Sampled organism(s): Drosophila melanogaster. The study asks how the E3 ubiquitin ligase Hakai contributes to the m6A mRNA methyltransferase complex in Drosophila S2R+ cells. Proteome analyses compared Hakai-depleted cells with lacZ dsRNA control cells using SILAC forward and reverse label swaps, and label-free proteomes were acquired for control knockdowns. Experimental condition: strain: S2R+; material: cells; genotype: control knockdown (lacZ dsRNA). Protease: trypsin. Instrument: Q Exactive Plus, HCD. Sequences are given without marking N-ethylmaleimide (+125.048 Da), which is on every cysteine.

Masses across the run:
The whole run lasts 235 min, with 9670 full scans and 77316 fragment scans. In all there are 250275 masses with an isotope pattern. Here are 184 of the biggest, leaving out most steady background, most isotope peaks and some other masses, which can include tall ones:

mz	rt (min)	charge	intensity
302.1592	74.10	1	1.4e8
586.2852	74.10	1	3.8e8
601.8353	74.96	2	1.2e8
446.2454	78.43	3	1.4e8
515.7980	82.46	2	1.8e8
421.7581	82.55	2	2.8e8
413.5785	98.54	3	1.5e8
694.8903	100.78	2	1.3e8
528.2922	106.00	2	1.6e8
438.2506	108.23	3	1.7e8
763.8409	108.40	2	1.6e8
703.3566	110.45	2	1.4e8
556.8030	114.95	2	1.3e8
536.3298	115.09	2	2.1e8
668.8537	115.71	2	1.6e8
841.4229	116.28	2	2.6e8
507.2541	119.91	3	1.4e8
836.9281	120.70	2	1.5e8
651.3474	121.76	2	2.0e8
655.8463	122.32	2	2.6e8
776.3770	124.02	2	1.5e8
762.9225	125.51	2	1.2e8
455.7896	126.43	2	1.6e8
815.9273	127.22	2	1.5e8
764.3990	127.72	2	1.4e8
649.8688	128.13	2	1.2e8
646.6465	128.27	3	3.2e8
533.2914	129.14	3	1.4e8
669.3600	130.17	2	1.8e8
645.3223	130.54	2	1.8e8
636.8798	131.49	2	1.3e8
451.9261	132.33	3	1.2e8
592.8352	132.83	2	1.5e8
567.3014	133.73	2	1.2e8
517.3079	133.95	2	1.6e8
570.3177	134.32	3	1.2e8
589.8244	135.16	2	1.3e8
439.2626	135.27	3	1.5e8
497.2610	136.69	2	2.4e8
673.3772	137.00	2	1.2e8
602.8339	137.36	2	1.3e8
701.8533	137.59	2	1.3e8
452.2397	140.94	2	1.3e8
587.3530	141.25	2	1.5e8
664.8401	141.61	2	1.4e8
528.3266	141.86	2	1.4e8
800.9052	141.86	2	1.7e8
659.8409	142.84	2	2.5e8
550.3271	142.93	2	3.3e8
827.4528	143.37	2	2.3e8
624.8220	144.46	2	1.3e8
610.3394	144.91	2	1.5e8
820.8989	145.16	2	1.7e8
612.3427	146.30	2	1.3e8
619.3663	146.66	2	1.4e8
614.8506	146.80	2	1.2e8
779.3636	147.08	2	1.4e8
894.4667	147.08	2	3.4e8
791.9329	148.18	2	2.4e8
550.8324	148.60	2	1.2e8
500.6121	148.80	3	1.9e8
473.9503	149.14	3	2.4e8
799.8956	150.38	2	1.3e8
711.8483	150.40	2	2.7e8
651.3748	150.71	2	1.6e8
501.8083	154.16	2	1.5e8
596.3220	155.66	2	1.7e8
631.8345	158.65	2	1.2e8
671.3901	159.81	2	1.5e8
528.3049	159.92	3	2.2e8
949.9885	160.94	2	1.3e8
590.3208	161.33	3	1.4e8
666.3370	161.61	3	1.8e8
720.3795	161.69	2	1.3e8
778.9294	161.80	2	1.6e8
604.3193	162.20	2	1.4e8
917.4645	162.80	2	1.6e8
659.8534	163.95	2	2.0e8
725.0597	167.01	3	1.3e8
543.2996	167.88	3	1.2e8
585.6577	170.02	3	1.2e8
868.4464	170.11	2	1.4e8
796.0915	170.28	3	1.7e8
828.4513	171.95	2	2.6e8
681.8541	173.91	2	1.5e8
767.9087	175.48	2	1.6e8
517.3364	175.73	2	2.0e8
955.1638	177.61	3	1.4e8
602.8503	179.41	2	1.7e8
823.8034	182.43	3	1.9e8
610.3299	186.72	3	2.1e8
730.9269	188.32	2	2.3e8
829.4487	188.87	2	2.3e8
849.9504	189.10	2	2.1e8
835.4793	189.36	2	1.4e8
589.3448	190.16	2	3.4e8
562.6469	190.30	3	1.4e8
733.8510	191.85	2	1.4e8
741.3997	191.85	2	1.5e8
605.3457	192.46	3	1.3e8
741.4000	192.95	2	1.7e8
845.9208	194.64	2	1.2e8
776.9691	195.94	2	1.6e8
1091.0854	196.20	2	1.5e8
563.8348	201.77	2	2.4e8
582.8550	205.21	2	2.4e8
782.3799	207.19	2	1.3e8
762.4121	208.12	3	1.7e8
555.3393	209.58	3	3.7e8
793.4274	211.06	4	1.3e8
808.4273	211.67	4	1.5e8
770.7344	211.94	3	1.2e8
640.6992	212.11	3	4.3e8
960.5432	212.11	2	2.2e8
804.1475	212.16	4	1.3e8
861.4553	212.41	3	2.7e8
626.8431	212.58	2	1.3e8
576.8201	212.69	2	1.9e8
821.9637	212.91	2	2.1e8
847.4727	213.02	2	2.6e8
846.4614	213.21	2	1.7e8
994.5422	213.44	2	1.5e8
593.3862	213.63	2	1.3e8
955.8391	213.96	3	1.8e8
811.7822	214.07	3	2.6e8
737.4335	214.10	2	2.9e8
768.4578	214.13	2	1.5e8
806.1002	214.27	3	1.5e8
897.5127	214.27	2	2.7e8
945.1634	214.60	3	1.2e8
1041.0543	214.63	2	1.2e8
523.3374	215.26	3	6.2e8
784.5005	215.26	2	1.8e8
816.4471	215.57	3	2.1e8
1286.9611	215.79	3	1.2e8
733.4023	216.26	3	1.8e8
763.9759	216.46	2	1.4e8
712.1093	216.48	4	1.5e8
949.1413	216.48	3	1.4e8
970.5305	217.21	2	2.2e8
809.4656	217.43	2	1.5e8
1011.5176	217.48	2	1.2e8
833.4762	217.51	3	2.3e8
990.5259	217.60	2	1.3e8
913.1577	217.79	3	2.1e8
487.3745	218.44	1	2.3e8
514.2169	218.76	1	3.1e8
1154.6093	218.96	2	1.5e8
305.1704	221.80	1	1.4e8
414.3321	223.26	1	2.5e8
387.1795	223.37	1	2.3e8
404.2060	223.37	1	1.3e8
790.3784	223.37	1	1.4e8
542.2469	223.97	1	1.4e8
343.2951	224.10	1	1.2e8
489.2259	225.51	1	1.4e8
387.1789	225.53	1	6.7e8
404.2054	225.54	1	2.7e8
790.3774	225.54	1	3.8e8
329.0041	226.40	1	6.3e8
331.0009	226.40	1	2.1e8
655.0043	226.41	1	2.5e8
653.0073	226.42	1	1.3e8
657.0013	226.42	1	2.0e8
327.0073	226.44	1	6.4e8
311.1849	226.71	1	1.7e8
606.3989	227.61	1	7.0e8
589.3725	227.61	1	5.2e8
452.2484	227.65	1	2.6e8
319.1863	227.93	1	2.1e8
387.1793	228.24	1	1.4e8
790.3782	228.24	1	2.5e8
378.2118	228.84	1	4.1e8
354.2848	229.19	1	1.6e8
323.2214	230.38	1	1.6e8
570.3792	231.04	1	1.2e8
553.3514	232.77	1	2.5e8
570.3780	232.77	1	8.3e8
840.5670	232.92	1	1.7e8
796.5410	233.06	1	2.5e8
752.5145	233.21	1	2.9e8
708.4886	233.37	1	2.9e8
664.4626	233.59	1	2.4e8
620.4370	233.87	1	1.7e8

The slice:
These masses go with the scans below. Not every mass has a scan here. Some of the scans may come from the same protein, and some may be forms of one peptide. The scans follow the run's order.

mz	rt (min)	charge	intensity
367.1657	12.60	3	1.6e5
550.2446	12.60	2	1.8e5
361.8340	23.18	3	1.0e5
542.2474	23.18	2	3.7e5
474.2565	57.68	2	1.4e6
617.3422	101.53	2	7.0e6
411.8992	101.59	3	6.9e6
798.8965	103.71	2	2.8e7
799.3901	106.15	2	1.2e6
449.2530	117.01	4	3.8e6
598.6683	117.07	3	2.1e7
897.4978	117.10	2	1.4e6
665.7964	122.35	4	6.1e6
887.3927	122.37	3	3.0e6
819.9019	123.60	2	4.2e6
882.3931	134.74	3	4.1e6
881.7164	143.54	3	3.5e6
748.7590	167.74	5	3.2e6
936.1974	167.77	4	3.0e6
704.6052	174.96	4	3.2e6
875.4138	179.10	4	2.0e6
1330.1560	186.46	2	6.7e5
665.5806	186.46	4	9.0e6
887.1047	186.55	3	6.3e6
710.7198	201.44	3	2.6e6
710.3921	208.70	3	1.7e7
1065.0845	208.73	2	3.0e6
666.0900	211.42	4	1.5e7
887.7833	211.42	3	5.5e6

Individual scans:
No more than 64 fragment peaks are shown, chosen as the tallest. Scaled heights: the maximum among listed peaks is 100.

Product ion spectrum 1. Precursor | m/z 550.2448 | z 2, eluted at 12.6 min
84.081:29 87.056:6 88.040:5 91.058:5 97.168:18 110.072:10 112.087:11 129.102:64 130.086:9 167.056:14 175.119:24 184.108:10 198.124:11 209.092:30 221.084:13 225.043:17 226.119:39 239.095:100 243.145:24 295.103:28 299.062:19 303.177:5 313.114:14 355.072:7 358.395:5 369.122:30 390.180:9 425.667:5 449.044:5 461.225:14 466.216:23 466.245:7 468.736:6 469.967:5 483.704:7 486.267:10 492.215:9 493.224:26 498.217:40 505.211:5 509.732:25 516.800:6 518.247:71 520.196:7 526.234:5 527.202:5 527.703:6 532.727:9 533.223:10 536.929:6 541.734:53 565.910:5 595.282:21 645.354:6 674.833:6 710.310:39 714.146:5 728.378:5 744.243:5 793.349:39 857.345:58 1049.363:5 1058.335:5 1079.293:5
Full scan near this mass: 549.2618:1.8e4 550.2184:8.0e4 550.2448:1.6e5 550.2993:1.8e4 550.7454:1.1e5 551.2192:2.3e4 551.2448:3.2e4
Peaks accounted for:
518.247 → p-CH4SO^2
857.345 → y6
541.734 → p-NH3^2
226.119 → b2-NH3
710.310 → y5
793.349 → y6-CH4SO
84.081 → imm(K-NH3)
493.224 → y7^2
243.145 → b2
175.119 → y1
595.282 → y4
461.225 → y7-CH4SO^2
112.087 → imm(R-NH3)
390.180 → b3
466.245 → y3
87.056 → a1
303.177 → y2
88.040 → imm(D)
505.211 → b4
Ranked matches:
1) NKM[+15.9949]DEYQR, probability 0.99
Source protein: procollagen-proline 4-dioxygenase (PH4alphaEFB, Q9VA69)

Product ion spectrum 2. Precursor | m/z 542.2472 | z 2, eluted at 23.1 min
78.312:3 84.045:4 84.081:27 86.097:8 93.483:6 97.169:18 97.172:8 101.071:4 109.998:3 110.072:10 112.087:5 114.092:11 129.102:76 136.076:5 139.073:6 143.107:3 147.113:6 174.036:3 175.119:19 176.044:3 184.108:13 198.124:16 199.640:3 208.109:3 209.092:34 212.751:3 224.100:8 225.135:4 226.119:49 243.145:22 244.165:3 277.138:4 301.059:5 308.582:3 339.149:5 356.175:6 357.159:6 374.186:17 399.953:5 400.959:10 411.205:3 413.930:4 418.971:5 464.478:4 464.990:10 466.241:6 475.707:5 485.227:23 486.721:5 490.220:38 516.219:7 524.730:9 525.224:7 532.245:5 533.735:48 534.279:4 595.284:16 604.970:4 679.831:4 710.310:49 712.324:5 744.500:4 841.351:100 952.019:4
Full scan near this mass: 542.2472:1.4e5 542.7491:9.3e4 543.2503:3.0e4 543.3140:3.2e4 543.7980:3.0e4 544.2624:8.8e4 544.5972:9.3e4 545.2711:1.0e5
Against scan 1, this peptide measures about 16.00 Da lighter. Recurring here: that scan's b2, y1, y3, y4 and y5. Shifted by that mass, divided by the ion's charge: scan 1's b3 to 374.186, y6 to 841.351, y7^2 to 485.227.
Peaks accounted for:
841.351 → y6
710.310 → y5
226.119 → b2-NH3
533.735 → p-NH3^2
84.081 → imm(K-NH3)
485.227 → y7^2
243.145 → b2
175.119 → y1
374.186 → b3
595.284 → y4
356.175 → b3-H2O
466.241 → y3
357.159 → b3-NH3
112.087 → imm(R-NH3)
136.076 → imm(Y)
84.045 → imm(E-H2O)
101.071 → imm(Q)
225.135 → b2-H2O
Ranked matches:
1) NKMDEYQR, probability 0.99
Source protein: procollagen-proline 4-dioxygenase (PH4alphaEFB, Q9VA69)

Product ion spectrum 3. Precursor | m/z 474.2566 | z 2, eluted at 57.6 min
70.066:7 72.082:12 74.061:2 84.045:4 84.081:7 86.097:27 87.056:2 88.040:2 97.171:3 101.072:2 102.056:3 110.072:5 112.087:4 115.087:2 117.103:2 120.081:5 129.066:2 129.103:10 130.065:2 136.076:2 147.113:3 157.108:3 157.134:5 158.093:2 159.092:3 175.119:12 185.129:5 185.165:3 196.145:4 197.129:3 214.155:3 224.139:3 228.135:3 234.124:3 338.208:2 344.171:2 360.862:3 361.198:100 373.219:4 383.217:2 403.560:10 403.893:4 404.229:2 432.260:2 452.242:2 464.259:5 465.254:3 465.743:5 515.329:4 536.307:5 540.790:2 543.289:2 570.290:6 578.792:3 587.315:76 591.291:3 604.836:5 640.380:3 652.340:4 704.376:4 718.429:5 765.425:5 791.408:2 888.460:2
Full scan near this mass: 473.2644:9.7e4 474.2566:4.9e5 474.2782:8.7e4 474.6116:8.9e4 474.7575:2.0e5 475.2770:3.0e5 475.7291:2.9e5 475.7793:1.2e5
Peaks accounted for: nothing assigned
Ranked matches: unidentified

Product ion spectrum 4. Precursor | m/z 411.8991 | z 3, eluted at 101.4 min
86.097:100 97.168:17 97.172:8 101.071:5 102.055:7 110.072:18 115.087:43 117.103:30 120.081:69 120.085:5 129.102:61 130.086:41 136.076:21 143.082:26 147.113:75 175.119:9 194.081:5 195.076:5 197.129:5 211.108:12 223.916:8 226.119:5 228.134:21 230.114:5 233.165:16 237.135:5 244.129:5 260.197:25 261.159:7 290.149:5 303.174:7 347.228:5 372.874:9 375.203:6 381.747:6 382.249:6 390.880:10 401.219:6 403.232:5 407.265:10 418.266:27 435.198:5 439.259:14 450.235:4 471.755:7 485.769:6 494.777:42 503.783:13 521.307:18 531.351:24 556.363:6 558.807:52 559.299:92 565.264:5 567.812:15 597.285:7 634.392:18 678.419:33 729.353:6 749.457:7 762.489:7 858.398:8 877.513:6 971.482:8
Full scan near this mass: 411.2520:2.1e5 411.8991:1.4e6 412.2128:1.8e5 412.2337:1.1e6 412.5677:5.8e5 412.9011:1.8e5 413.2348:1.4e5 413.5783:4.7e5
Peaks accounted for:
86.097 → imm(L/I)
559.299 → y9-NH3^2
147.113 → y1
120.081 → imm(F)
129.102 → y1-H2O
558.807 → y9-H2O^2
494.777 → y8-H2O^2
130.086 → y1-NH3
260.197 → y2
228.134 → b2
634.392 → y5
521.307 → y4
567.812 → y9^2
439.259 → y7^2
503.783 → y8^2
211.108 → b2-NH3
407.265 → y3
762.489 → y6
261.159 → y4^2
102.055 → imm(E)
877.513 → y7
375.203 → int(LNF)
381.747 → y6^2
101.071 → imm(Q)
244.129 → int(DK)
Ranked matches:
1) VQEDKLNFLK, probability 0.99
Source protein: procollagen-proline 4-dioxygenase (PH4alphaEFB, Q9VA69)
Likely co-fragmented peptide: AAFIASIK, charge 2, m/z 410.75; its peaks: b2 143.082, b3 290.149, y3 347.228, b4 403.232, y4 418.266, y5 531.351, y6 678.419, y7 749.457

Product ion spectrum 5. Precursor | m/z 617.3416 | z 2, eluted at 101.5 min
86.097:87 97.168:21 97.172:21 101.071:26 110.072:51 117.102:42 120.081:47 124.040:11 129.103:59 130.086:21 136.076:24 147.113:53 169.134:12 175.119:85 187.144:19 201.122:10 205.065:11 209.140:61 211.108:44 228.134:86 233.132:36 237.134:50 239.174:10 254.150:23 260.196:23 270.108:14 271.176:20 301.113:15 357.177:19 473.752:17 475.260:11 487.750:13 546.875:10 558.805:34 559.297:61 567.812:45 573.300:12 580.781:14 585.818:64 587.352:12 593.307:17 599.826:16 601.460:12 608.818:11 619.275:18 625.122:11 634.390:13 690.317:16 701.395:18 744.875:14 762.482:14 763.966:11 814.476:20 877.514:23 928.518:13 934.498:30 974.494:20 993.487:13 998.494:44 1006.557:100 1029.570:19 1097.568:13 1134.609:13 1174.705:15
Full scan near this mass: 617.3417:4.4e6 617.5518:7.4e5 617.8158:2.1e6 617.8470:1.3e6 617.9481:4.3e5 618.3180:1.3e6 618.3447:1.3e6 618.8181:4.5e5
Same neutral mass as scan 4, in a different charge state and at about the same time. Recurring here: that scan's b2, y1, y2, y5, y6, y7 and y9^2.
Peaks accounted for:
1006.557 → y8
86.097 → imm(L/I)
228.134 → b2
559.297 → y9-NH3^2
129.103 → y1-H2O
147.113 → y1
120.081 → imm(F)
567.812 → y9^2
211.108 → b2-NH3
558.805 → y9-H2O^2
101.071 → imm(Q)
260.196 → y2
877.514 → y7
130.086 → y1-NH3
974.494 → b8
357.177 → b3
762.482 → y6
1134.609 → y9
634.390 → y5
487.750 → b8^2
Ranked matches:
1) VQEDKLNFLK, probability 0.90
Source protein: procollagen-proline 4-dioxygenase (PH4alphaEFB, Q9VA69)

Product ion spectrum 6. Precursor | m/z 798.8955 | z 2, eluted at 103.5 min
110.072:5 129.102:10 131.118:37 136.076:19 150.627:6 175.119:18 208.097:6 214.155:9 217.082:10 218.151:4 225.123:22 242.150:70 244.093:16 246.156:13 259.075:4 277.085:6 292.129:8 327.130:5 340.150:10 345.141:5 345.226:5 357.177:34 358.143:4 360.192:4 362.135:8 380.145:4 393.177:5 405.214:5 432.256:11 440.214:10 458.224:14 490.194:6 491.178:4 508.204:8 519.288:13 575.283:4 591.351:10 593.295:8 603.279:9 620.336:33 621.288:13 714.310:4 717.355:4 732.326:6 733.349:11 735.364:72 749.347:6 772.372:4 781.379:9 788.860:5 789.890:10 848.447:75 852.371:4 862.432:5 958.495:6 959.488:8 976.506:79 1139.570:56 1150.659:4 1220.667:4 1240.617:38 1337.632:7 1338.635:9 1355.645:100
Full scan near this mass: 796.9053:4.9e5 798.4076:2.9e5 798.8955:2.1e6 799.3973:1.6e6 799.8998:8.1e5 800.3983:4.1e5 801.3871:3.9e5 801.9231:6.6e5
Peaks accounted for:
1355.645 → y12
976.506 → y9
848.447 → y8
735.364 → y7
242.150 → b2
1139.570 → y10
1240.617 → y11
357.177 → b3
620.336 → y6
225.123 → b2-NH3
136.076 → imm(Y)
175.119 → y1
244.093 → int(QD)
458.224 → b4
246.156 → y2
519.288 → y5
621.288 → b5
733.349 → y13-H2O^2
432.256 → y4
340.150 → b3-NH3
217.082 → int(DT)
789.890 → p-H2O^2
440.214 → b4-H2O
603.279 → b5-H2O
214.155 → a2
1338.635 → y12-H2O M+1
508.204 → int(QDTY)
362.135 → int(DTY-H2O)
959.488 → y9-NH3
593.295 → a5
292.129 → int(YQ)
1337.632 → y12-H2O
732.326 → b6-NH3
958.495 → y9-H2O
749.347 → b6
405.214 → int(YQL)
327.130 → int(QDT-H2O)
345.141 → int(QDT)
393.177 → int(TYQ)
862.432 → b7
345.226 → y3
717.355 → y7-H2O
380.145 → int(DTY)
Ranked matches:
1) LQDTYQLDTSSVAR, probability 0.99
Source protein: procollagen-proline 4-dioxygenase (PH4alphaEFB, Q9VA69)

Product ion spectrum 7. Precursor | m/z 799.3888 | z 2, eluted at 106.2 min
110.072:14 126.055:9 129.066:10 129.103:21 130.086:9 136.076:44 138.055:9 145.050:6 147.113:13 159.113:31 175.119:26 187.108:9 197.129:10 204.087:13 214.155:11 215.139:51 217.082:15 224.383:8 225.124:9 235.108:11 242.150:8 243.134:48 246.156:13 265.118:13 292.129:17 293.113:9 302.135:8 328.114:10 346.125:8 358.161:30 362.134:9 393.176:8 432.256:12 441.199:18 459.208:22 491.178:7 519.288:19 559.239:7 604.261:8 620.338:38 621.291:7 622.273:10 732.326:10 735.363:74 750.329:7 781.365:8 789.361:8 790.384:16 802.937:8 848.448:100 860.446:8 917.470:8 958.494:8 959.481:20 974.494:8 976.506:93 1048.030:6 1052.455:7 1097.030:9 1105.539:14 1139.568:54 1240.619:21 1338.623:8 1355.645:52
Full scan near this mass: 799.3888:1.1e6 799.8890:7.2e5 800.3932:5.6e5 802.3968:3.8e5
Compared with scan 6, the neutral mass is about 0.99 Da heavier. Recurring here: that scan's y5, y6, y7, y8, y9, y10, y11 and y12. Shifted by that mass: scan 6's b2 to 243.134, b3 to 358.161, b4 to 459.208, b5 to 622.273, b6 to 750.329.
Peaks accounted for:
848.448 → y8
976.506 → y9
735.363 → y7
1139.568 → y10
1355.645 → y12
215.139 → a2
243.134 → b2
136.076 → imm(Y)
620.338 → y6
159.113 → int(SV-CO)
358.161 → b3
175.119 → y1
459.208 → b4
1240.619 → y11
959.481 → y9-NH3
519.288 → y5
441.199 → b4-H2O
292.129 → int(YQ)
790.384 → p-H2O^2
217.082 → int(DT)
265.118 → int(TY)
246.156 → y2
432.256 → y4
214.155 → int(QL-CO)
328.114 → int(Q[+0.9840]DT-H2O)
622.273 → b5
732.326 → b6-H2O
187.108 → int(SV)
225.124 → b2-H2O
242.150 → int(QL)
958.494 → y9-H2O
604.261 → b5-H2O
393.176 → int(TYQ)
1338.623 → y12-NH3
346.125 → int(Q[+0.9840]DT)
750.329 → b6
Ranked matches:
1) LQ[+0.9840]DTYQLDTSSVAR, probability 0.95
Source protein: procollagen-proline 4-dioxygenase (PH4alphaEFB, Q9VA69)

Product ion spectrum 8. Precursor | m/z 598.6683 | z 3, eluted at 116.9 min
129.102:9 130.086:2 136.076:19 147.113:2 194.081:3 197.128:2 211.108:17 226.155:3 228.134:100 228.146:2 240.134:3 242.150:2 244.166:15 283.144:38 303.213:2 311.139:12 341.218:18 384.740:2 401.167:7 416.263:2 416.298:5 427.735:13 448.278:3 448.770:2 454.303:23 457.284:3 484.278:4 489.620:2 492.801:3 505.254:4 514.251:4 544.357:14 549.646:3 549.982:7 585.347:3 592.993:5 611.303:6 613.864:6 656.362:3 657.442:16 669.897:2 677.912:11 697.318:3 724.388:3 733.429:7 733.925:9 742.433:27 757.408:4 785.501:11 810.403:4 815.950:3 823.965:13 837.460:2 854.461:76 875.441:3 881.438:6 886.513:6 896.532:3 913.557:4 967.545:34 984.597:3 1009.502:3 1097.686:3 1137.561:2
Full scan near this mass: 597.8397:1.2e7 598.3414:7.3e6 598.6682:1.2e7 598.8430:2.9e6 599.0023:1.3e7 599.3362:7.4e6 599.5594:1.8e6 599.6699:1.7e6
Peaks accounted for:
283.144 → a2
742.433 → y12^2
136.076 → imm(Y)
657.442 → y5
544.357 → y4
823.965 → y13^2
311.139 → b2
677.912 → y11^2
785.501 → y6
129.102 → y1-H2O
733.925 → y12-NH3^2
733.429 → y12-H2O^2
613.864 → y10^2
881.438 → b7
592.993 → p-NH3^3
416.298 → y3
810.403 → b6
505.254 → b8^2
913.557 → y7
1009.502 → b8
984.597 → y8
549.646 → y13^3
457.284 → y7^2
492.801 → y8^2
1097.686 → y9
697.318 → b5
896.532 → y7-NH3
448.770 → y7-NH3^2
1137.561 → b9
303.213 → y2
384.740 → y6-NH3^2
130.086 → y1-NH3
147.113 → y1
Ranked matches:
1) FYEKEIAQQLQLRK, probability 0.99
Source protein: procollagen-proline 4-dioxygenase (PH4alphaEFB, Q9VA69)
Likely co-fragmented peptide: VQLPTSDPLPK, charge 2, m/z 597.84; its peaks: b2 228.134, y2 244.166, b3 341.218, y4 454.303, y6 656.362, y7 757.408, y8 854.461, y9 967.545

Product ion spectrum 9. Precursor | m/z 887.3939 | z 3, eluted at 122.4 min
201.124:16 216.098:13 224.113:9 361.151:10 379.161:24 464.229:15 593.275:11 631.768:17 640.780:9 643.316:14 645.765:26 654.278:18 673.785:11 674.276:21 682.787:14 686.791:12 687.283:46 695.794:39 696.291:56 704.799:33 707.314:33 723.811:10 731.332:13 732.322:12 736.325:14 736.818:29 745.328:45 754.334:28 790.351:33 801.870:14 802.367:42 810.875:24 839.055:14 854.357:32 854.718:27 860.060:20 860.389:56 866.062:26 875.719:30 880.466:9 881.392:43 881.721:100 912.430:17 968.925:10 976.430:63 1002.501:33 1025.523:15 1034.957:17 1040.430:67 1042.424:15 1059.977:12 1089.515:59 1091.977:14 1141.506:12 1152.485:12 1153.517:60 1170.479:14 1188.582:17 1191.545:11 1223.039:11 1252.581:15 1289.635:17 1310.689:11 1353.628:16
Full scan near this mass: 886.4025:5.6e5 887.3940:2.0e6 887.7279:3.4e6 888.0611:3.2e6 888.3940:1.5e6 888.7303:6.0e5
Peaks accounted for:
881.721 → p-NH3^3
1040.430 → y8
976.430 → y8-CH4SO
1153.517 → y9
1089.515 → y9-CH4SO
696.291 → b11-NH3^2
745.328 → b12-H2O^2
881.392 → p-H2O^3
802.367 → b13-NH3^2
695.794 → b11-H2O^2
790.351 → y7-CH4SO
707.314 → y6
704.799 → b11^2
854.357 → y7
754.334 → b12^2
866.062 → p-CH4SO^3
645.765 → b10-NH3^2
810.875 → b13^2
379.161 → b3
654.278 → b10^2
1034.957 → y16^2
1188.582 → y10-CH4SO
1289.635 → y11-CH4SO
201.124 → int(TV)
1353.628 → y11
1252.581 → y10
464.229 → y4
1091.977 → y17^2
643.316 → y6-CH4SO
801.870 → b13-H2O^2
1170.479 → b9
216.098 → b2
1141.506 → y18^2
1059.977 → y17-CH4SO^2
1152.485 → b9-H2O
593.275 → y5
1223.039 → y19^2
968.925 → b15-NH3^2
361.151 → b3-H2O
Ranked matches:
1) QSYVNHDYYHTVLWM[+15.9949]NEAM[+15.9949]AR, probability 0.99
Source protein: procollagen-proline 4-dioxygenase (PH4alphaEFB, Q9VA69)

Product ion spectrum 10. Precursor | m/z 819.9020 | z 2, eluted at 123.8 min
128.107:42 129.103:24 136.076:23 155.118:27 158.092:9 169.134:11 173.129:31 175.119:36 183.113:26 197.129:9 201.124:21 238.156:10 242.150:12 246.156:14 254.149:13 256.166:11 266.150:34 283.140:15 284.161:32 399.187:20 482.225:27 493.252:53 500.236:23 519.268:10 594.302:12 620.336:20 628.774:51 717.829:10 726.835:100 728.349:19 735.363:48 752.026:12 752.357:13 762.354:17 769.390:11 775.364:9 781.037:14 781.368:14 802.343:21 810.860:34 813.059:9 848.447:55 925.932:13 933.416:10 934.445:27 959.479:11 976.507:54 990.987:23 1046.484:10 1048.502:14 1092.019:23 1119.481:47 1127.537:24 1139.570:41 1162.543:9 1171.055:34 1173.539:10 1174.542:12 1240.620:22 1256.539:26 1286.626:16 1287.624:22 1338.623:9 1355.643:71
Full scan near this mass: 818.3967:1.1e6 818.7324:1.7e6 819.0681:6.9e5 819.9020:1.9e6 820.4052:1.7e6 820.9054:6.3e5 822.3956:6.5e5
Relative to scan 6, this peptide measures about 42.01 Da heavier. Recurring here: scan 6's y2, y6, y7, y8, y9, y10, y11 and y12. Moved by the same mass: that scan's b2 to 284.161, b3 to 399.187, b4 to 500.236.
Peaks accounted for:
1355.643 → y12
848.447 → y8
976.507 → y9
735.363 → y7
128.107 → a1
1139.570 → y10
175.119 → y1
266.150 → b2-H2O
284.161 → b2
482.225 → b4-H2O
136.076 → imm(Y)
500.236 → b4
1240.620 → y11
399.187 → b3
620.336 → y6
246.156 → y2
256.166 → a2
959.479 → y9-NH3
1338.623 → y12-NH3
158.092 → y1-NH3
Ranked matches:
1) [+42.0106]-LQDTYQLDTSSVAR, probability 0.85
Source protein: procollagen-proline 4-dioxygenase (PH4alphaEFB, Q9VA69)

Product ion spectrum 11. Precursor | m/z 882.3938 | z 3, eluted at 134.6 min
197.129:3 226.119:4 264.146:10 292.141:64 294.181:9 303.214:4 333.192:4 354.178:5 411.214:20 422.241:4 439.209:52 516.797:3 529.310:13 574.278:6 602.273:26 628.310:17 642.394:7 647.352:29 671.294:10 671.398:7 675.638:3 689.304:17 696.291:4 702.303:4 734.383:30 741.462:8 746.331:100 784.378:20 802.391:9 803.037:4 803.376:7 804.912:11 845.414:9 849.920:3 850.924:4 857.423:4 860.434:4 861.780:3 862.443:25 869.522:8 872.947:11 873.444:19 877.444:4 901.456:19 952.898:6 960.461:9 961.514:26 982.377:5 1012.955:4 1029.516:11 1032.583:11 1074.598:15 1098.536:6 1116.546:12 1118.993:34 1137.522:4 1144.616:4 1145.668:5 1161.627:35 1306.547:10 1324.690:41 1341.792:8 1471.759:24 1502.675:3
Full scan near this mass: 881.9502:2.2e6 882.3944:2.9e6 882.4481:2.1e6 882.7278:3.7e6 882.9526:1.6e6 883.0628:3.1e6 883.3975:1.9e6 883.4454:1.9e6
Peaks accounted for:
696.291 → b11-NH3^2
1137.522 → y9
Ranked matches:
1) QSYVNHDYYHTVLWM[+15.9949]NEAMAR at M+1, probability 0.35
2) QSYVNHDYYHTVLWMNEAM[+15.9949]AR at M+1, probability 0.10
3) QSYVN[+0.9840]HDYYHTVLWM[+15.9949]NEAMAR, probability 0.05
Source protein: procollagen-proline 4-dioxygenase (PH4alphaEFB, Q9VA69), if the peptide is right

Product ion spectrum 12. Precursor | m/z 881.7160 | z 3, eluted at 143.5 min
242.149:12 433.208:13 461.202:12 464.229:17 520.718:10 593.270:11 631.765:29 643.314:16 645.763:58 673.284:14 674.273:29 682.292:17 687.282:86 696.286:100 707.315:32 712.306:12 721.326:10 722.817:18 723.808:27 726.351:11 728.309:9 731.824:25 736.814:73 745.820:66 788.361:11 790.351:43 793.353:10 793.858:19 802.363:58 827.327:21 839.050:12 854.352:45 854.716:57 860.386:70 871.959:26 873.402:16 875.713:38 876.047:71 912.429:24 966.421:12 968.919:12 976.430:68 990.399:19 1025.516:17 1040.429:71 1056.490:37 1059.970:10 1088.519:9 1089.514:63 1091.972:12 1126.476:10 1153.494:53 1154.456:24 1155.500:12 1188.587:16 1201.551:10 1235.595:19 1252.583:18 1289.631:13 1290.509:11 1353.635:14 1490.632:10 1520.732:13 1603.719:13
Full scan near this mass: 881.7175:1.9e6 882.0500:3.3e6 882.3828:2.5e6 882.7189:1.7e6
Relative to scan 9, the neutral mass is about 17.03 Da lighter. The peaks in common include that scan's y4, y5, y6, y7, y8, y10, y11 and y17^2. Shifted by that mass, divided by the ion's charge: that scan's b10^2 to 645.763, b11^2 to 696.286, b12^2 to 745.820, b13^2 to 802.363.
Peaks accounted for:
696.286 → b11^2
687.282 → b11-H2O^2
736.814 → b12-H2O^2
876.047 → p-NH3^3
1040.429 → y8
860.386 → p-CH4SO^3
976.430 → y8-CH4SO
745.820 → b12^2
1089.514 → y9-CH4SO
645.763 → b10^2
802.363 → b13^2
854.352 → y7
790.351 → y7-CH4SO
875.713 → p-H2O^3
707.315 → y6
827.327 → b7
793.858 → b13-H2O^2 M+1
990.399 → b8
1252.583 → y10
464.229 → y4
1188.587 → y10-CH4SO
643.314 → y6-CH4SO
1353.635 → y11
1603.719 → b13
433.208 → a4
1289.631 → y11-CH4SO
1091.972 → y17^2
966.421 → y15^2
968.919 → b15^2
461.202 → b4
712.306 → b6
1290.509 → b10
593.270 → y5
793.353 → b13-H2O^2
1490.632 → b12
520.718 → y8^2
1059.970 → y17-CH4SO^2
Ranked matches:
1) [-17.0265]-QSYVNHDYYHTVLWM[+15.9949]NEAM[+15.9949]AR, probability 0.99
Source protein: procollagen-proline 4-dioxygenase (PH4alphaEFB, Q9VA69)

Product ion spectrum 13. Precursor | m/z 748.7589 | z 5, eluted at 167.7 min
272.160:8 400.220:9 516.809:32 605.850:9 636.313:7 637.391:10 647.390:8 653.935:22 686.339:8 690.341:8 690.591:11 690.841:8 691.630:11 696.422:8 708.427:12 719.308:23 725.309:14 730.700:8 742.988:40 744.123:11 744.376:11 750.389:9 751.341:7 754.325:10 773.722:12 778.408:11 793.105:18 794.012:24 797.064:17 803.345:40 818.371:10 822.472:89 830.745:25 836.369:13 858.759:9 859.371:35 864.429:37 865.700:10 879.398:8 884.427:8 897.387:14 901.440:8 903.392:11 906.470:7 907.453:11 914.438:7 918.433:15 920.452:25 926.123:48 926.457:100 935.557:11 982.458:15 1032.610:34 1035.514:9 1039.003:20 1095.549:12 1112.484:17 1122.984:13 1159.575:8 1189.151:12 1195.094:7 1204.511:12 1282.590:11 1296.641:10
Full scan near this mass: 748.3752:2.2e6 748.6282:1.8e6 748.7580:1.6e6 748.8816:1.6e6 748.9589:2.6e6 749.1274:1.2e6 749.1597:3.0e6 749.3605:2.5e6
Peaks accounted for:
822.472 → y7
803.345 → b20^3
1032.610 → y9
516.809 → y9^2
653.935 → b16^3
725.309 → b18^3
1122.984 → b19^2
836.369 → b21^3
708.427 → y6
1204.511 → b20^2
691.630 → b17^3
903.392 → b23^3
935.557 → y8
637.391 → y5
Ranked matches:
1) NKM[+15.9949]DEYQREHSDASHDITAYVSNPINAYLLTK, probability 0.90
Source protein: procollagen-proline 4-dioxygenase (PH4alphaEFB, Q9VA69)
Likely co-fragmented peptide: TLGQTTAQLIQSIKGEADQQQDADM[+15.9949]KR, charge 4, m/z 748.38; its peaks: b3 272.160, b4 400.220, y5 636.313, y6 751.341, y7 879.398

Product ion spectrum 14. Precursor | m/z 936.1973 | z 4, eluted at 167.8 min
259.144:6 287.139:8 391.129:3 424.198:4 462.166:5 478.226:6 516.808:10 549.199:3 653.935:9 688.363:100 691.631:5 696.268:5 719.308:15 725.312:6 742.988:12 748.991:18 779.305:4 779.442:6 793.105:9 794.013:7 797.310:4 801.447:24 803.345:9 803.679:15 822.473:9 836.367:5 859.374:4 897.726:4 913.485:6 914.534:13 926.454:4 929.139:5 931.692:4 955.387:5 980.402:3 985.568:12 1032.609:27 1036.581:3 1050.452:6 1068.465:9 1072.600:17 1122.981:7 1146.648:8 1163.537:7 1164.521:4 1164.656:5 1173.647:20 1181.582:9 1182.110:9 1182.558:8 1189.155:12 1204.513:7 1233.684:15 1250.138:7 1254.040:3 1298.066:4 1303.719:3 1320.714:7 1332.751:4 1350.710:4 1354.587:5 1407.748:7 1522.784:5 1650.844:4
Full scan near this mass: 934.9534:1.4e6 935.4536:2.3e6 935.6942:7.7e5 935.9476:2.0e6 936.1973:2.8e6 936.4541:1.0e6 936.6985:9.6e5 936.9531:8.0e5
Peaks accounted for:
1032.609 → y9
748.991 → b19^3
1233.684 → y11
803.679 → b20^3 M+1
516.808 → y9^2
803.345 → b20^3
653.935 → b16^3
822.473 → y7
1146.648 → y10
1122.981 → b19^2
1204.513 → b20^2
725.312 → b18^3
836.367 → b21^3
1354.587 → b23^2
691.631 → b17^3
797.310 → b6
1332.751 → y12
779.305 → b6-H2O
1254.040 → b21^2
980.402 → b16^2
Ranked matches:
1) NKM[+15.9949]DEYQREHSDASHDITAYVSNPINAYLLTK at M+2, probability 0.90
Source protein: procollagen-proline 4-dioxygenase (PH4alphaEFB, Q9VA69)

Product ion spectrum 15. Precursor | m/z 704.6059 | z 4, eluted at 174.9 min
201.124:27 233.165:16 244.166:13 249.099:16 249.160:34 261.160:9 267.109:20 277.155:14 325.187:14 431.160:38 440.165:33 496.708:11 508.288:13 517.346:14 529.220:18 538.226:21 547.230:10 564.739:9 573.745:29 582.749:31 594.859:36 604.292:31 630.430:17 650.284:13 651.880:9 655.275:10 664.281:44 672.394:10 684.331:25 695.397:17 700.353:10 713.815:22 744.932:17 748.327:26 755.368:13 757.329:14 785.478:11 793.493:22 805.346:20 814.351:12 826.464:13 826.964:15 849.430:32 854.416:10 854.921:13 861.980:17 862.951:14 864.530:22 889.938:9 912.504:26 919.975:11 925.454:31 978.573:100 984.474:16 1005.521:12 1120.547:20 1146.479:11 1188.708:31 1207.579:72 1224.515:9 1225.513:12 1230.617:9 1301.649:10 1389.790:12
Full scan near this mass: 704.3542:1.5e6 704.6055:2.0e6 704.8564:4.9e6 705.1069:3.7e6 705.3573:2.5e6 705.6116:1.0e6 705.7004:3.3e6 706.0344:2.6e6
Peaks accounted for:
978.573 → y8
664.281 → b12^2
431.160 → b8-H2O^2
594.859 → y10^2
249.160 → int(YL-CO)
440.165 → b8^2
582.749 → b11^2
1188.708 → y10
573.745 → b11-H2O^2
748.327 → b14-H2O^2
912.504 → y16^2
864.530 → y7
713.815 → b13^2
793.493 → y6
538.226 → b10-H2O^2
267.109 → b2
805.346 → b15-H2O^2
630.430 → y5
744.932 → y13^2
695.397 → y12^2
861.980 → y15^2
249.099 → b2-H2O
826.964 → y14^2 M+1
757.329 → b14^2
325.187 → int(NPI)
277.155 → int(YL)
517.346 → y4
826.464 → y14^2
1389.790 → y12
814.351 → b15^2
1146.479 → b11-H2O
496.708 → b9^2
700.353 → p-NH3^4
547.230 → b10^2
655.275 → b12-H2O^2
651.880 → y11^2
Ranked matches:
1) EHSDASHDITAYVSNPINAYLLTKR, probability 0.99
Source protein: procollagen-proline 4-dioxygenase (PH4alphaEFB, Q9VA69)

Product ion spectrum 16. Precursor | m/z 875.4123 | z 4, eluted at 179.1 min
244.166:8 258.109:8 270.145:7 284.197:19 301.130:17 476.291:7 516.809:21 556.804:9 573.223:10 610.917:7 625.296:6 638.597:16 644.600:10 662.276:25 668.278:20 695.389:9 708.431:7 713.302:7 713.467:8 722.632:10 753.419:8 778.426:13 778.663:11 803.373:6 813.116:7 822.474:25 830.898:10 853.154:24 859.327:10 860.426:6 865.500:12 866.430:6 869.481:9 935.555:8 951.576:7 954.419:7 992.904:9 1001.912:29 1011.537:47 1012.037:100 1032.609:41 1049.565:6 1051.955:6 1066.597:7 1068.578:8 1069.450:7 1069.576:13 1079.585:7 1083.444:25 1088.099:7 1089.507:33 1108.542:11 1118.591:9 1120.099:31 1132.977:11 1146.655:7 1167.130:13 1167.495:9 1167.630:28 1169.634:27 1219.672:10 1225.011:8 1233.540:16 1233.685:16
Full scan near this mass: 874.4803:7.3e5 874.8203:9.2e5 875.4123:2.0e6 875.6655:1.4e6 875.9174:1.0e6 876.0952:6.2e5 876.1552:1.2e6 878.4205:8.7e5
Peaks accounted for:
1032.609 → y9
1001.912 → b17^2
822.474 → y7
1083.444 → b18^2
516.809 → y9^2
668.278 → b17^3
1233.685 → y11
1132.977 → b19^2
722.632 → b18^3
644.600 → b16^3
573.223 → b14^3
859.327 → b14^2
992.904 → b17-H2O^2
1167.495 → b20-H2O^2
1225.011 → b21-NH3^2
935.555 → y8
708.431 → y6
610.917 → b15^3
1146.655 → y10
954.419 → b25^3
Ranked matches:
1) M[+15.9949]DEYQREHSDASHDITAYVSNPINAYLLTK at M+1, probability 0.85
Source protein: procollagen-proline 4-dioxygenase (PH4alphaEFB, Q9VA69)

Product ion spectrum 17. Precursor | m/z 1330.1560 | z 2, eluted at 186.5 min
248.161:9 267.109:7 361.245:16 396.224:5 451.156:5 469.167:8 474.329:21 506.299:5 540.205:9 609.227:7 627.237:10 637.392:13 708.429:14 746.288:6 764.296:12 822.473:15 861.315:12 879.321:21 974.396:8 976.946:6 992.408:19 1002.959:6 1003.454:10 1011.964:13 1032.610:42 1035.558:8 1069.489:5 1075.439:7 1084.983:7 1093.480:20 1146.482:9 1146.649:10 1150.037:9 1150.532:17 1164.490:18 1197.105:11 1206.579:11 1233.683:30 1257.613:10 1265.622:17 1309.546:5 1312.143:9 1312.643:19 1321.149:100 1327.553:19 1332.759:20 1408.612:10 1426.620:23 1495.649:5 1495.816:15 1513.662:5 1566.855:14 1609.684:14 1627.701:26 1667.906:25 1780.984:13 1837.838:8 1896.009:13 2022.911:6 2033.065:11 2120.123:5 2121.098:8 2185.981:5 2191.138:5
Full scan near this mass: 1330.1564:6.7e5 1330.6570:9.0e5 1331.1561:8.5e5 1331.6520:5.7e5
Relative to scan 15, this peptide measures about 156.10 Da lighter. Recurring here: scan 15's b2. Shifted by that mass: scan 15's y4 to 361.245 (y3 here), y5 to 474.329 (y4 here), y6 to 637.392 (y5 here), y7 to 708.429 (y6 here), y8 to 822.473 (y7 here).
Peaks accounted for:
1321.149 → p-H2O^2
1032.610 → y9
1233.683 → y11
1627.701 → b15
1667.906 → y15
1426.620 → b13
879.321 → b8
474.329 → y4
1332.759 → y12
992.408 → b9
1327.553 → b12
1164.490 → b11
1265.622 → y23^2
1150.532 → b21^2 M+1
361.245 → y3
1495.816 → y13
822.473 → y7
1609.684 → b15-H2O
1566.855 → y14
708.429 → y6
637.392 → y5
1011.964 → b19^2
1896.009 → y17
1780.984 → y16
764.296 → b7
861.315 → b8-H2O
2033.065 → y18
1197.105 → y22^2
1206.579 → b22^2
1003.454 → b19-NH3^2
1146.649 → y10
1408.612 → b13-H2O
627.237 → b6
248.161 → y2
1146.482 → b11-H2O
1150.037 → b21^2
540.205 → b5
974.396 → b9-H2O
469.167 → b4
1837.838 → b17
1075.439 → b10-H2O
609.227 → b6-H2O
1084.983 → b20-NH3^2
267.109 → b2
1002.959 → b19-H2O^2
2022.911 → b19
746.288 → b7-H2O
1495.649 → b14-H2O
2191.138 → y20
451.156 → b4-H2O
2185.981 → b20
396.224 → int(PINA)
1513.662 → b14
1309.546 → b12-H2O
Ranked matches:
1) EHSDASHDITAYVSNPINAYLLTK, probability 0.99
Source protein: procollagen-proline 4-dioxygenase (PH4alphaEFB, Q9VA69)

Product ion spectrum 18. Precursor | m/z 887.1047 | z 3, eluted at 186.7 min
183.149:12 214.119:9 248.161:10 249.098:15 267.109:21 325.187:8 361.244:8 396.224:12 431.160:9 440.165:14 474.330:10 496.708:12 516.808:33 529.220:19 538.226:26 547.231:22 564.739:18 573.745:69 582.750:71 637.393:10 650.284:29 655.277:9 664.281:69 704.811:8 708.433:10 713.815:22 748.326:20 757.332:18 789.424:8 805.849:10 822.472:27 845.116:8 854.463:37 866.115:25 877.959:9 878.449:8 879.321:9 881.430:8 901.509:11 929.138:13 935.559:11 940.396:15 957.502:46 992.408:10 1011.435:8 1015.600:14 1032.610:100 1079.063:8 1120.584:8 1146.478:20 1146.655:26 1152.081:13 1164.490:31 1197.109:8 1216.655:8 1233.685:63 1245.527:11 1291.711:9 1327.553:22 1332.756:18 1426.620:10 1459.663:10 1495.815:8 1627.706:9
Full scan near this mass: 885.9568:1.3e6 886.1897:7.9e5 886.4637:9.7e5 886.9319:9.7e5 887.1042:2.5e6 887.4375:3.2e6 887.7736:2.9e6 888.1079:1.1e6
Same neutral mass as scan 17, at another charge and at about the same time. Shared peaks include that scan's y6, y7, y9, y10, y11, y12, y13 and y22^2.
Peaks accounted for:
1032.610 → y9
582.750 → b11^2
664.281 → b12^2
573.745 → b11-H2O^2
1233.685 → y11
516.808 → y9^2
1164.490 → b11
822.472 → y7
538.226 → b10-H2O^2
1146.655 → y10
1327.553 → b12
547.231 → b10^2
713.815 → b13^2
267.109 → b2
1146.478 → b11-H2O
748.326 → b14-H2O^2
1332.756 → y12
757.332 → b14^2
249.098 → b2-H2O
440.165 → b8^2
496.708 → b9^2
396.224 → int(PINA)
935.559 → y8
474.330 → y4
708.433 → y6
992.408 → b9
248.161 → y2
1426.620 → b13
637.393 → y5
655.277 → b12-H2O^2
879.321 → b8
431.160 → b8-H2O^2
1627.706 → b15
325.187 → int(NPI)
1216.655 → y11-NH3
361.244 → y3
881.430 → p-NH3^3
704.811 → b13-H2O^2
1197.109 → y22^2
1495.815 → y13
Ranked matches:
1) EHSDASHDITAYVSNPINAYLLTK, probability 0.99
Source protein: procollagen-proline 4-dioxygenase (PH4alphaEFB, Q9VA69)

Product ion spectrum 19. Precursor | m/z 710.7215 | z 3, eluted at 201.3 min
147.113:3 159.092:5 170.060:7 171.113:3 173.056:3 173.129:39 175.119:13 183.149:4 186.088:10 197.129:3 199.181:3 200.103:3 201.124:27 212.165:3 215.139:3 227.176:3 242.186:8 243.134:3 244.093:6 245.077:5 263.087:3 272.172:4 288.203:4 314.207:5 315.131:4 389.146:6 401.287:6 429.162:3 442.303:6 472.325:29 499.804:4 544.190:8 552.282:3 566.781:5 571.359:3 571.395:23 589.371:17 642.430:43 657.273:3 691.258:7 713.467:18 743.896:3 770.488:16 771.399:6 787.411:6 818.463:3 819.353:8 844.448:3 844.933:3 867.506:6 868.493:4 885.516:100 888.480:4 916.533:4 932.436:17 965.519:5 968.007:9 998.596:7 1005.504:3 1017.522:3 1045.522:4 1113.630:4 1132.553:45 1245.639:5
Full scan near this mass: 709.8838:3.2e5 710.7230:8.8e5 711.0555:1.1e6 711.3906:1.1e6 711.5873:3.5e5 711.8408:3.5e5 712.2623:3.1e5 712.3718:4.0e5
Peaks accounted for:
885.516 → y9
1132.553 → b10
642.430 → y6
173.129 → a2
472.325 → y4
201.124 → b2
571.395 → y5
713.467 → y7
589.371 → b5
770.488 → y8
175.119 → y1
242.186 → int(LK)
544.190 → int(PSDED)
998.596 → y10
401.287 → y3
442.303 → b4
771.399 → y15^2
244.093 → int(N[+0.9840]GA)
314.207 → b3
1245.639 → b11
245.077 → int(DE)
965.519 → y18^2
566.781 → b10^2
288.203 → y2
868.493 → y9-NH3
499.804 → y10^2
1113.630 → y11
315.131 → int(N[+0.9840]GAA)
888.480 → b8
200.103 → int(GAA)
199.181 → int(LL-CO)
1017.522 → b9
844.933 → y16^2
571.359 → b5-H2O
173.056 → int(N[+0.9840]G)
657.273 → int(PSDEDL)
227.176 → int(LL)
171.113 → int(AV)
429.162 → int(PSDE)
Ranked matches:
1) SLLKFPSDEDLN[+0.9840]GAAVALLR, probability 0.99
Source protein: procollagen-proline 4-dioxygenase (PH4alphaEFB, Q9VA69)

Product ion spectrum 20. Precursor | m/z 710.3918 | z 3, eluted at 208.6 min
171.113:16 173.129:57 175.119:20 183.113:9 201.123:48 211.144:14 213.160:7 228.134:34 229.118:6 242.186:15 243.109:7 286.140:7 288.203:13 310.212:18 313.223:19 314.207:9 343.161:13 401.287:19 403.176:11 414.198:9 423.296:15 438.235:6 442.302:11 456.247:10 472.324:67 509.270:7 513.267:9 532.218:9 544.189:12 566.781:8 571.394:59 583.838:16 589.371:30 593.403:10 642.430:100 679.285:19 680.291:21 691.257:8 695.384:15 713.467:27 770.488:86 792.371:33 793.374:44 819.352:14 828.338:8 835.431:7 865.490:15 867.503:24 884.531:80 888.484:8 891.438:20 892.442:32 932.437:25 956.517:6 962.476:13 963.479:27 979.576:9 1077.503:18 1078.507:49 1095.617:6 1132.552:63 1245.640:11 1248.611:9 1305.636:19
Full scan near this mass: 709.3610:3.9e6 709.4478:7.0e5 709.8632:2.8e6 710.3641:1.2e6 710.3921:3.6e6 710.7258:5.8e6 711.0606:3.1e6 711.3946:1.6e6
Against scan 19, the neutral mass is about 0.99 Da lighter. Shared peaks include that scan's y1, y2, y3, y4, y5, y6, y7 and y8. Moved by the same mass: scan 19's y9 to 884.531.
Peaks accounted for:
642.430 → y6
770.488 → y8
884.531 → y9
472.324 → y4
1132.552 → b10
571.394 → y5
173.129 → a2
201.123 → b2
589.371 → b5
713.467 → y7
867.503 → y9-NH3
175.119 → y1
401.287 → y3
242.186 → int(LK)
343.161 → int(DLN)
288.203 → y2
544.189 → int(PSDED)
1245.640 → b11
442.302 → b4
183.113 → b2-H2O
314.207 → b3
888.484 → b8
566.781 → b10^2
243.109 → int(NGA)
835.431 → y16-H2O^2
509.270 → b9^2
229.118 → int(DL)
956.517 → y18-NH3^2
1095.617 → y11-NH3
Ranked matches:
1) SLLKFPSDEDLNGAAVALLR, probability 0.99
Source protein: procollagen-proline 4-dioxygenase (PH4alphaEFB, Q9VA69)
Likely co-fragmented peptide: LGGLDAVLFECR, charge 2, m/z 709.36; its peaks: b2 171.113, b3 228.134, y2 403.176, b5 456.247, y3 532.218, y4 679.285, y5 792.371, y6 891.438, y7 962.476, y8 1077.503

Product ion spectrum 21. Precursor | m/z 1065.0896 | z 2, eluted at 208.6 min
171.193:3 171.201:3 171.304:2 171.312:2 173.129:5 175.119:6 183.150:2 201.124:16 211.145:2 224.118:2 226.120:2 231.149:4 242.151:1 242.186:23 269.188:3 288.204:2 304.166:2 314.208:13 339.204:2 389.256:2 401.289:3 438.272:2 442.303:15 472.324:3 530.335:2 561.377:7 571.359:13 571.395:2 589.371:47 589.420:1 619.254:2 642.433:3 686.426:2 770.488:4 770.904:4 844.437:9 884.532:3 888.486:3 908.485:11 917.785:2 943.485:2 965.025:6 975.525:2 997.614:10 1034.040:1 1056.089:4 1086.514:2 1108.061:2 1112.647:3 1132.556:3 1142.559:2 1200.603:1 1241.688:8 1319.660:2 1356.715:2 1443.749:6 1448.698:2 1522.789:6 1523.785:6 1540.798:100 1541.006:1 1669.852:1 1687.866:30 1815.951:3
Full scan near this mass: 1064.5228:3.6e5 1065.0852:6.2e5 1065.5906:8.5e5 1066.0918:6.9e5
Same neutral mass as scan 20, at another charge and at about the same time. The peaks in common include scan 20's y1, y2, y3, y4, y5, y6, y8 and y9.
Peaks accounted for:
1540.798 → y15
589.371 → b5
1687.866 → y16
242.186 → int(LK)
201.124 → b2
442.303 → b4
571.359 → b5-H2O
314.208 → b3
908.485 → y17^2
997.614 → y10
844.437 → y16^2
1241.688 → y12
561.377 → a5
965.025 → y18^2
1523.785 → y15-NH3
1443.749 → y14
1522.789 → y15-H2O
175.119 → y1
173.129 → a2
1056.089 → p-H2O^2
770.488 → y8
770.904 → y15^2
884.532 → y9
888.486 → b8
472.324 → y4
1112.647 → y11
1815.951 → y17
1132.556 → b10
401.289 → y3
642.433 → y6
389.256 → int(LKF)
288.204 → y2
1356.715 → y13
571.395 → y5
686.426 → b6
1669.852 → y16-H2O
242.151 → int(AAV)
Ranked matches:
1) SLLKFPSDEDLNGAAVALLR, probability 0.90
Source protein: procollagen-proline 4-dioxygenase (PH4alphaEFB, Q9VA69)

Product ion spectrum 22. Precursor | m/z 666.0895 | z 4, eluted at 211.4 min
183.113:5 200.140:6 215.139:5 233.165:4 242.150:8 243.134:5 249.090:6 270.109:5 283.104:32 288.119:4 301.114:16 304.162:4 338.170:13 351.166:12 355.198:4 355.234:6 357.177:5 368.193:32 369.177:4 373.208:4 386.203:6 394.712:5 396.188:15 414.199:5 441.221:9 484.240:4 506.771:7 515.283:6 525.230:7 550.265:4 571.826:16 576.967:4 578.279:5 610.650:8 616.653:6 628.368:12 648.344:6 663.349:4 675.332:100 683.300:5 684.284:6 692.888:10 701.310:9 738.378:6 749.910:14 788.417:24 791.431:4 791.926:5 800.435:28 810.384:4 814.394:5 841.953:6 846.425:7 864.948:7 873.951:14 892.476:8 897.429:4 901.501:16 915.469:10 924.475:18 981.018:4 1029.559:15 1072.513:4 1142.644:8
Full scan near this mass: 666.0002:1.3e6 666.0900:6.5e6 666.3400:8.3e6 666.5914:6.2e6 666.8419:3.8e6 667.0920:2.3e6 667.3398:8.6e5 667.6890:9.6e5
Peaks accounted for:
675.332 → y5
283.104 → b3-H2O
800.435 → y13^2
788.417 → y6
924.475 → y15^2
571.826 → y9^2
901.501 → y7
301.114 → b3
1029.559 → y8
396.188 → b4-H2O
873.951 → y14^2
749.910 → y12^2
338.170 → y5^2
628.368 → y10^2
915.469 → y15-H2O^2
692.888 → y11^2
441.221 → y3
701.310 → b7
1142.644 → y9
892.476 → y15-CH4SO^2
242.150 → int(LQ)
525.230 → b5-H2O
864.948 → y14-H2O^2
506.771 → y8-NH3^2
841.953 → y14-CH4SO^2
684.284 → b7-NH3
355.234 → int(LLQ)
386.203 → a4
515.283 → y8^2
616.653 → y15^3
249.090 → int(TM[+15.9949])
357.177 → int(NIE)
683.300 → b7-H2O
791.926 → y13-NH3^2
215.139 → int(LT)
814.394 → b8
578.279 → y4
394.712 → y6^2
243.134 → int(IE)
414.199 → b4
270.109 → int(ESA-H2O)
304.162 → y2
288.119 → int(ESA)
791.431 → y13-H2O^2
981.018 → y16^2
897.429 → b9-H2O
373.208 → int(SALT)
Ranked matches:
1) EGNIESALTM[+15.9949]TNELLQLLPHHER, probability 0.99
Source protein: procollagen-proline 4-dioxygenase (PH4alphaEFB, Q9VA69)

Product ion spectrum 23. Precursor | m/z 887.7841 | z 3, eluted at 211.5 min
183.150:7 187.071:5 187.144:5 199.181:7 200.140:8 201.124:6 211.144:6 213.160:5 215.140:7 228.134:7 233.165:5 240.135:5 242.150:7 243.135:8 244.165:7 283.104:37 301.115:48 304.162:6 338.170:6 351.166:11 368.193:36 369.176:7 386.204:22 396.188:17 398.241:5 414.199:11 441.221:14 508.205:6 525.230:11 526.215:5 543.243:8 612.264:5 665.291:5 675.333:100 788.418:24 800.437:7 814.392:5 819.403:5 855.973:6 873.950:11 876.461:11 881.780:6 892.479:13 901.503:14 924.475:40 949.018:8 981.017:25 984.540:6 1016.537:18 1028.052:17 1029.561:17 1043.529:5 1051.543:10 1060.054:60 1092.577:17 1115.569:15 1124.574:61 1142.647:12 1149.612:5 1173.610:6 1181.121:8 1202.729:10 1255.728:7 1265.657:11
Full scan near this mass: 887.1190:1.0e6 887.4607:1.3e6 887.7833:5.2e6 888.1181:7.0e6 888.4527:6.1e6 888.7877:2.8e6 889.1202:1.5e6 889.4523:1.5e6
The same neutral mass as scan 22, at another charge and at about the same time. Shared peaks include scan 22's y6, y7, y8, y9, y13^2, y14^2, y15^2 and y16^2.
Peaks accounted for:
675.333 → y5
1124.574 → y19^2
1060.054 → y18^2
301.115 → b3
924.475 → y15^2
283.104 → b3-H2O
981.017 → y16^2
788.418 → y6
386.204 → a4
1016.537 → y17^2
1028.052 → y18-CH4SO^2
1092.577 → y19-CH4SO^2
1029.561 → y8
396.188 → b4-H2O
1115.569 → y19-H2O^2
901.503 → y7
441.221 → y3
892.479 → y15-CH4SO^2
1142.647 → y9
525.230 → b5-H2O
873.950 → y14^2
414.199 → b4
1051.543 → y18-NH3^2
543.243 → b5
200.140 → int(NI-CO)
1181.121 → y20^2
949.018 → y16-CH4SO^2
243.135 → int(IE)
228.134 → int(NI)
215.140 → int(LT)
242.150 → int(LQ)
183.150 → int(LP-CO)
800.437 → y13^2
1255.728 → y10
984.540 → y17-CH4SO^2
304.162 → y2
211.144 → int(LP)
338.170 → y5^2
881.780 → p-H2O^3
187.071 → b2
526.215 → b5-NH3
187.144 → int(LT-CO)
814.392 → b8
612.264 → b6-H2O
Ranked matches:
1) EGNIESALTM[+15.9949]TNELLQLLPHHER, probability 0.99
Source protein: procollagen-proline 4-dioxygenase (PH4alphaEFB, Q9VA69)

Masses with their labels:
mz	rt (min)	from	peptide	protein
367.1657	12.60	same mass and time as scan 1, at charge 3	NKM[+15.9949]DEYQR	PH4alphaEFB
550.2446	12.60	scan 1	NKM[+15.9949]DEYQR	PH4alphaEFB
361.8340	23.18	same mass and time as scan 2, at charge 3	NKMDEYQR	PH4alphaEFB
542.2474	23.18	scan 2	NKMDEYQR	PH4alphaEFB
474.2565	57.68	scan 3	no label	-
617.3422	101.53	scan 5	VQEDKLNFLK	PH4alphaEFB
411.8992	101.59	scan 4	VQEDKLNFLK	PH4alphaEFB
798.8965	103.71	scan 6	LQDTYQLDTSSVAR	PH4alphaEFB
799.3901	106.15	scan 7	LQ[+0.9840]DTYQLDTSSVAR	PH4alphaEFB
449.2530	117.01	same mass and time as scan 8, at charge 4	FYEKEIAQQLQLRK	PH4alphaEFB
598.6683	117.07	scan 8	FYEKEIAQQLQLRK	PH4alphaEFB
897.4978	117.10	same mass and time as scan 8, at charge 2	FYEKEIAQQLQLRK	PH4alphaEFB
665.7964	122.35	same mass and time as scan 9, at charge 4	QSYVNHDYYHTVLWM[+15.9949]NEAM[+15.9949]AR	PH4alphaEFB
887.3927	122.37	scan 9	QSYVNHDYYHTVLWM[+15.9949]NEAM[+15.9949]AR	PH4alphaEFB
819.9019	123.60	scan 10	[+42.0106]-LQDTYQLDTSSVAR	PH4alphaEFB
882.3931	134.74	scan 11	QSYVNHDYYHTVLWM[+15.9949]NEAMAR at M+1 (only a guess)	PH4alphaEFB, if the peptide is right
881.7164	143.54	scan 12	[-17.0265]-QSYVNHDYYHTVLWM[+15.9949]NEAM[+15.9949]AR	PH4alphaEFB
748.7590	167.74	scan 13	NKM[+15.9949]DEYQREHSDASHDITAYVSNPINAYLLTK	PH4alphaEFB
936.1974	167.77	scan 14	NKM[+15.9949]DEYQREHSDASHDITAYVSNPINAYLLTK at M+2	PH4alphaEFB
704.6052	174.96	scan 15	EHSDASHDITAYVSNPINAYLLTKR	PH4alphaEFB
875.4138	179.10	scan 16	M[+15.9949]DEYQREHSDASHDITAYVSNPINAYLLTK at M+1	PH4alphaEFB
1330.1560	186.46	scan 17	EHSDASHDITAYVSNPINAYLLTK	PH4alphaEFB
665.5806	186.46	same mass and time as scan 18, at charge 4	EHSDASHDITAYVSNPINAYLLTK	PH4alphaEFB
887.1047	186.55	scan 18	EHSDASHDITAYVSNPINAYLLTK	PH4alphaEFB
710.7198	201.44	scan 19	SLLKFPSDEDLN[+0.9840]GAAVALLR	PH4alphaEFB
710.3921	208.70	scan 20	SLLKFPSDEDLNGAAVALLR	PH4alphaEFB
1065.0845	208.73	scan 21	SLLKFPSDEDLNGAAVALLR	PH4alphaEFB
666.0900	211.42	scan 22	EGNIESALTM[+15.9949]TNELLQLLPHHER	PH4alphaEFB
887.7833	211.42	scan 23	EGNIESALTM[+15.9949]TNELLQLLPHHER	PH4alphaEFB

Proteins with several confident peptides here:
- Scans 1, 2, 4, 5, 6, 7, 8, 9, 10, 12, 13, 14, 15, 16, 17, 18, 19, 20, 21, 22 and 23: 11 peptides of procollagen-proline 4-dioxygenase (PH4alphaEFB, Q9VA69). These scans cover residues 52-94, 123-156, 179-199, 227-249 and 256-269 of its 550 residues. Scan 11 may belong here too.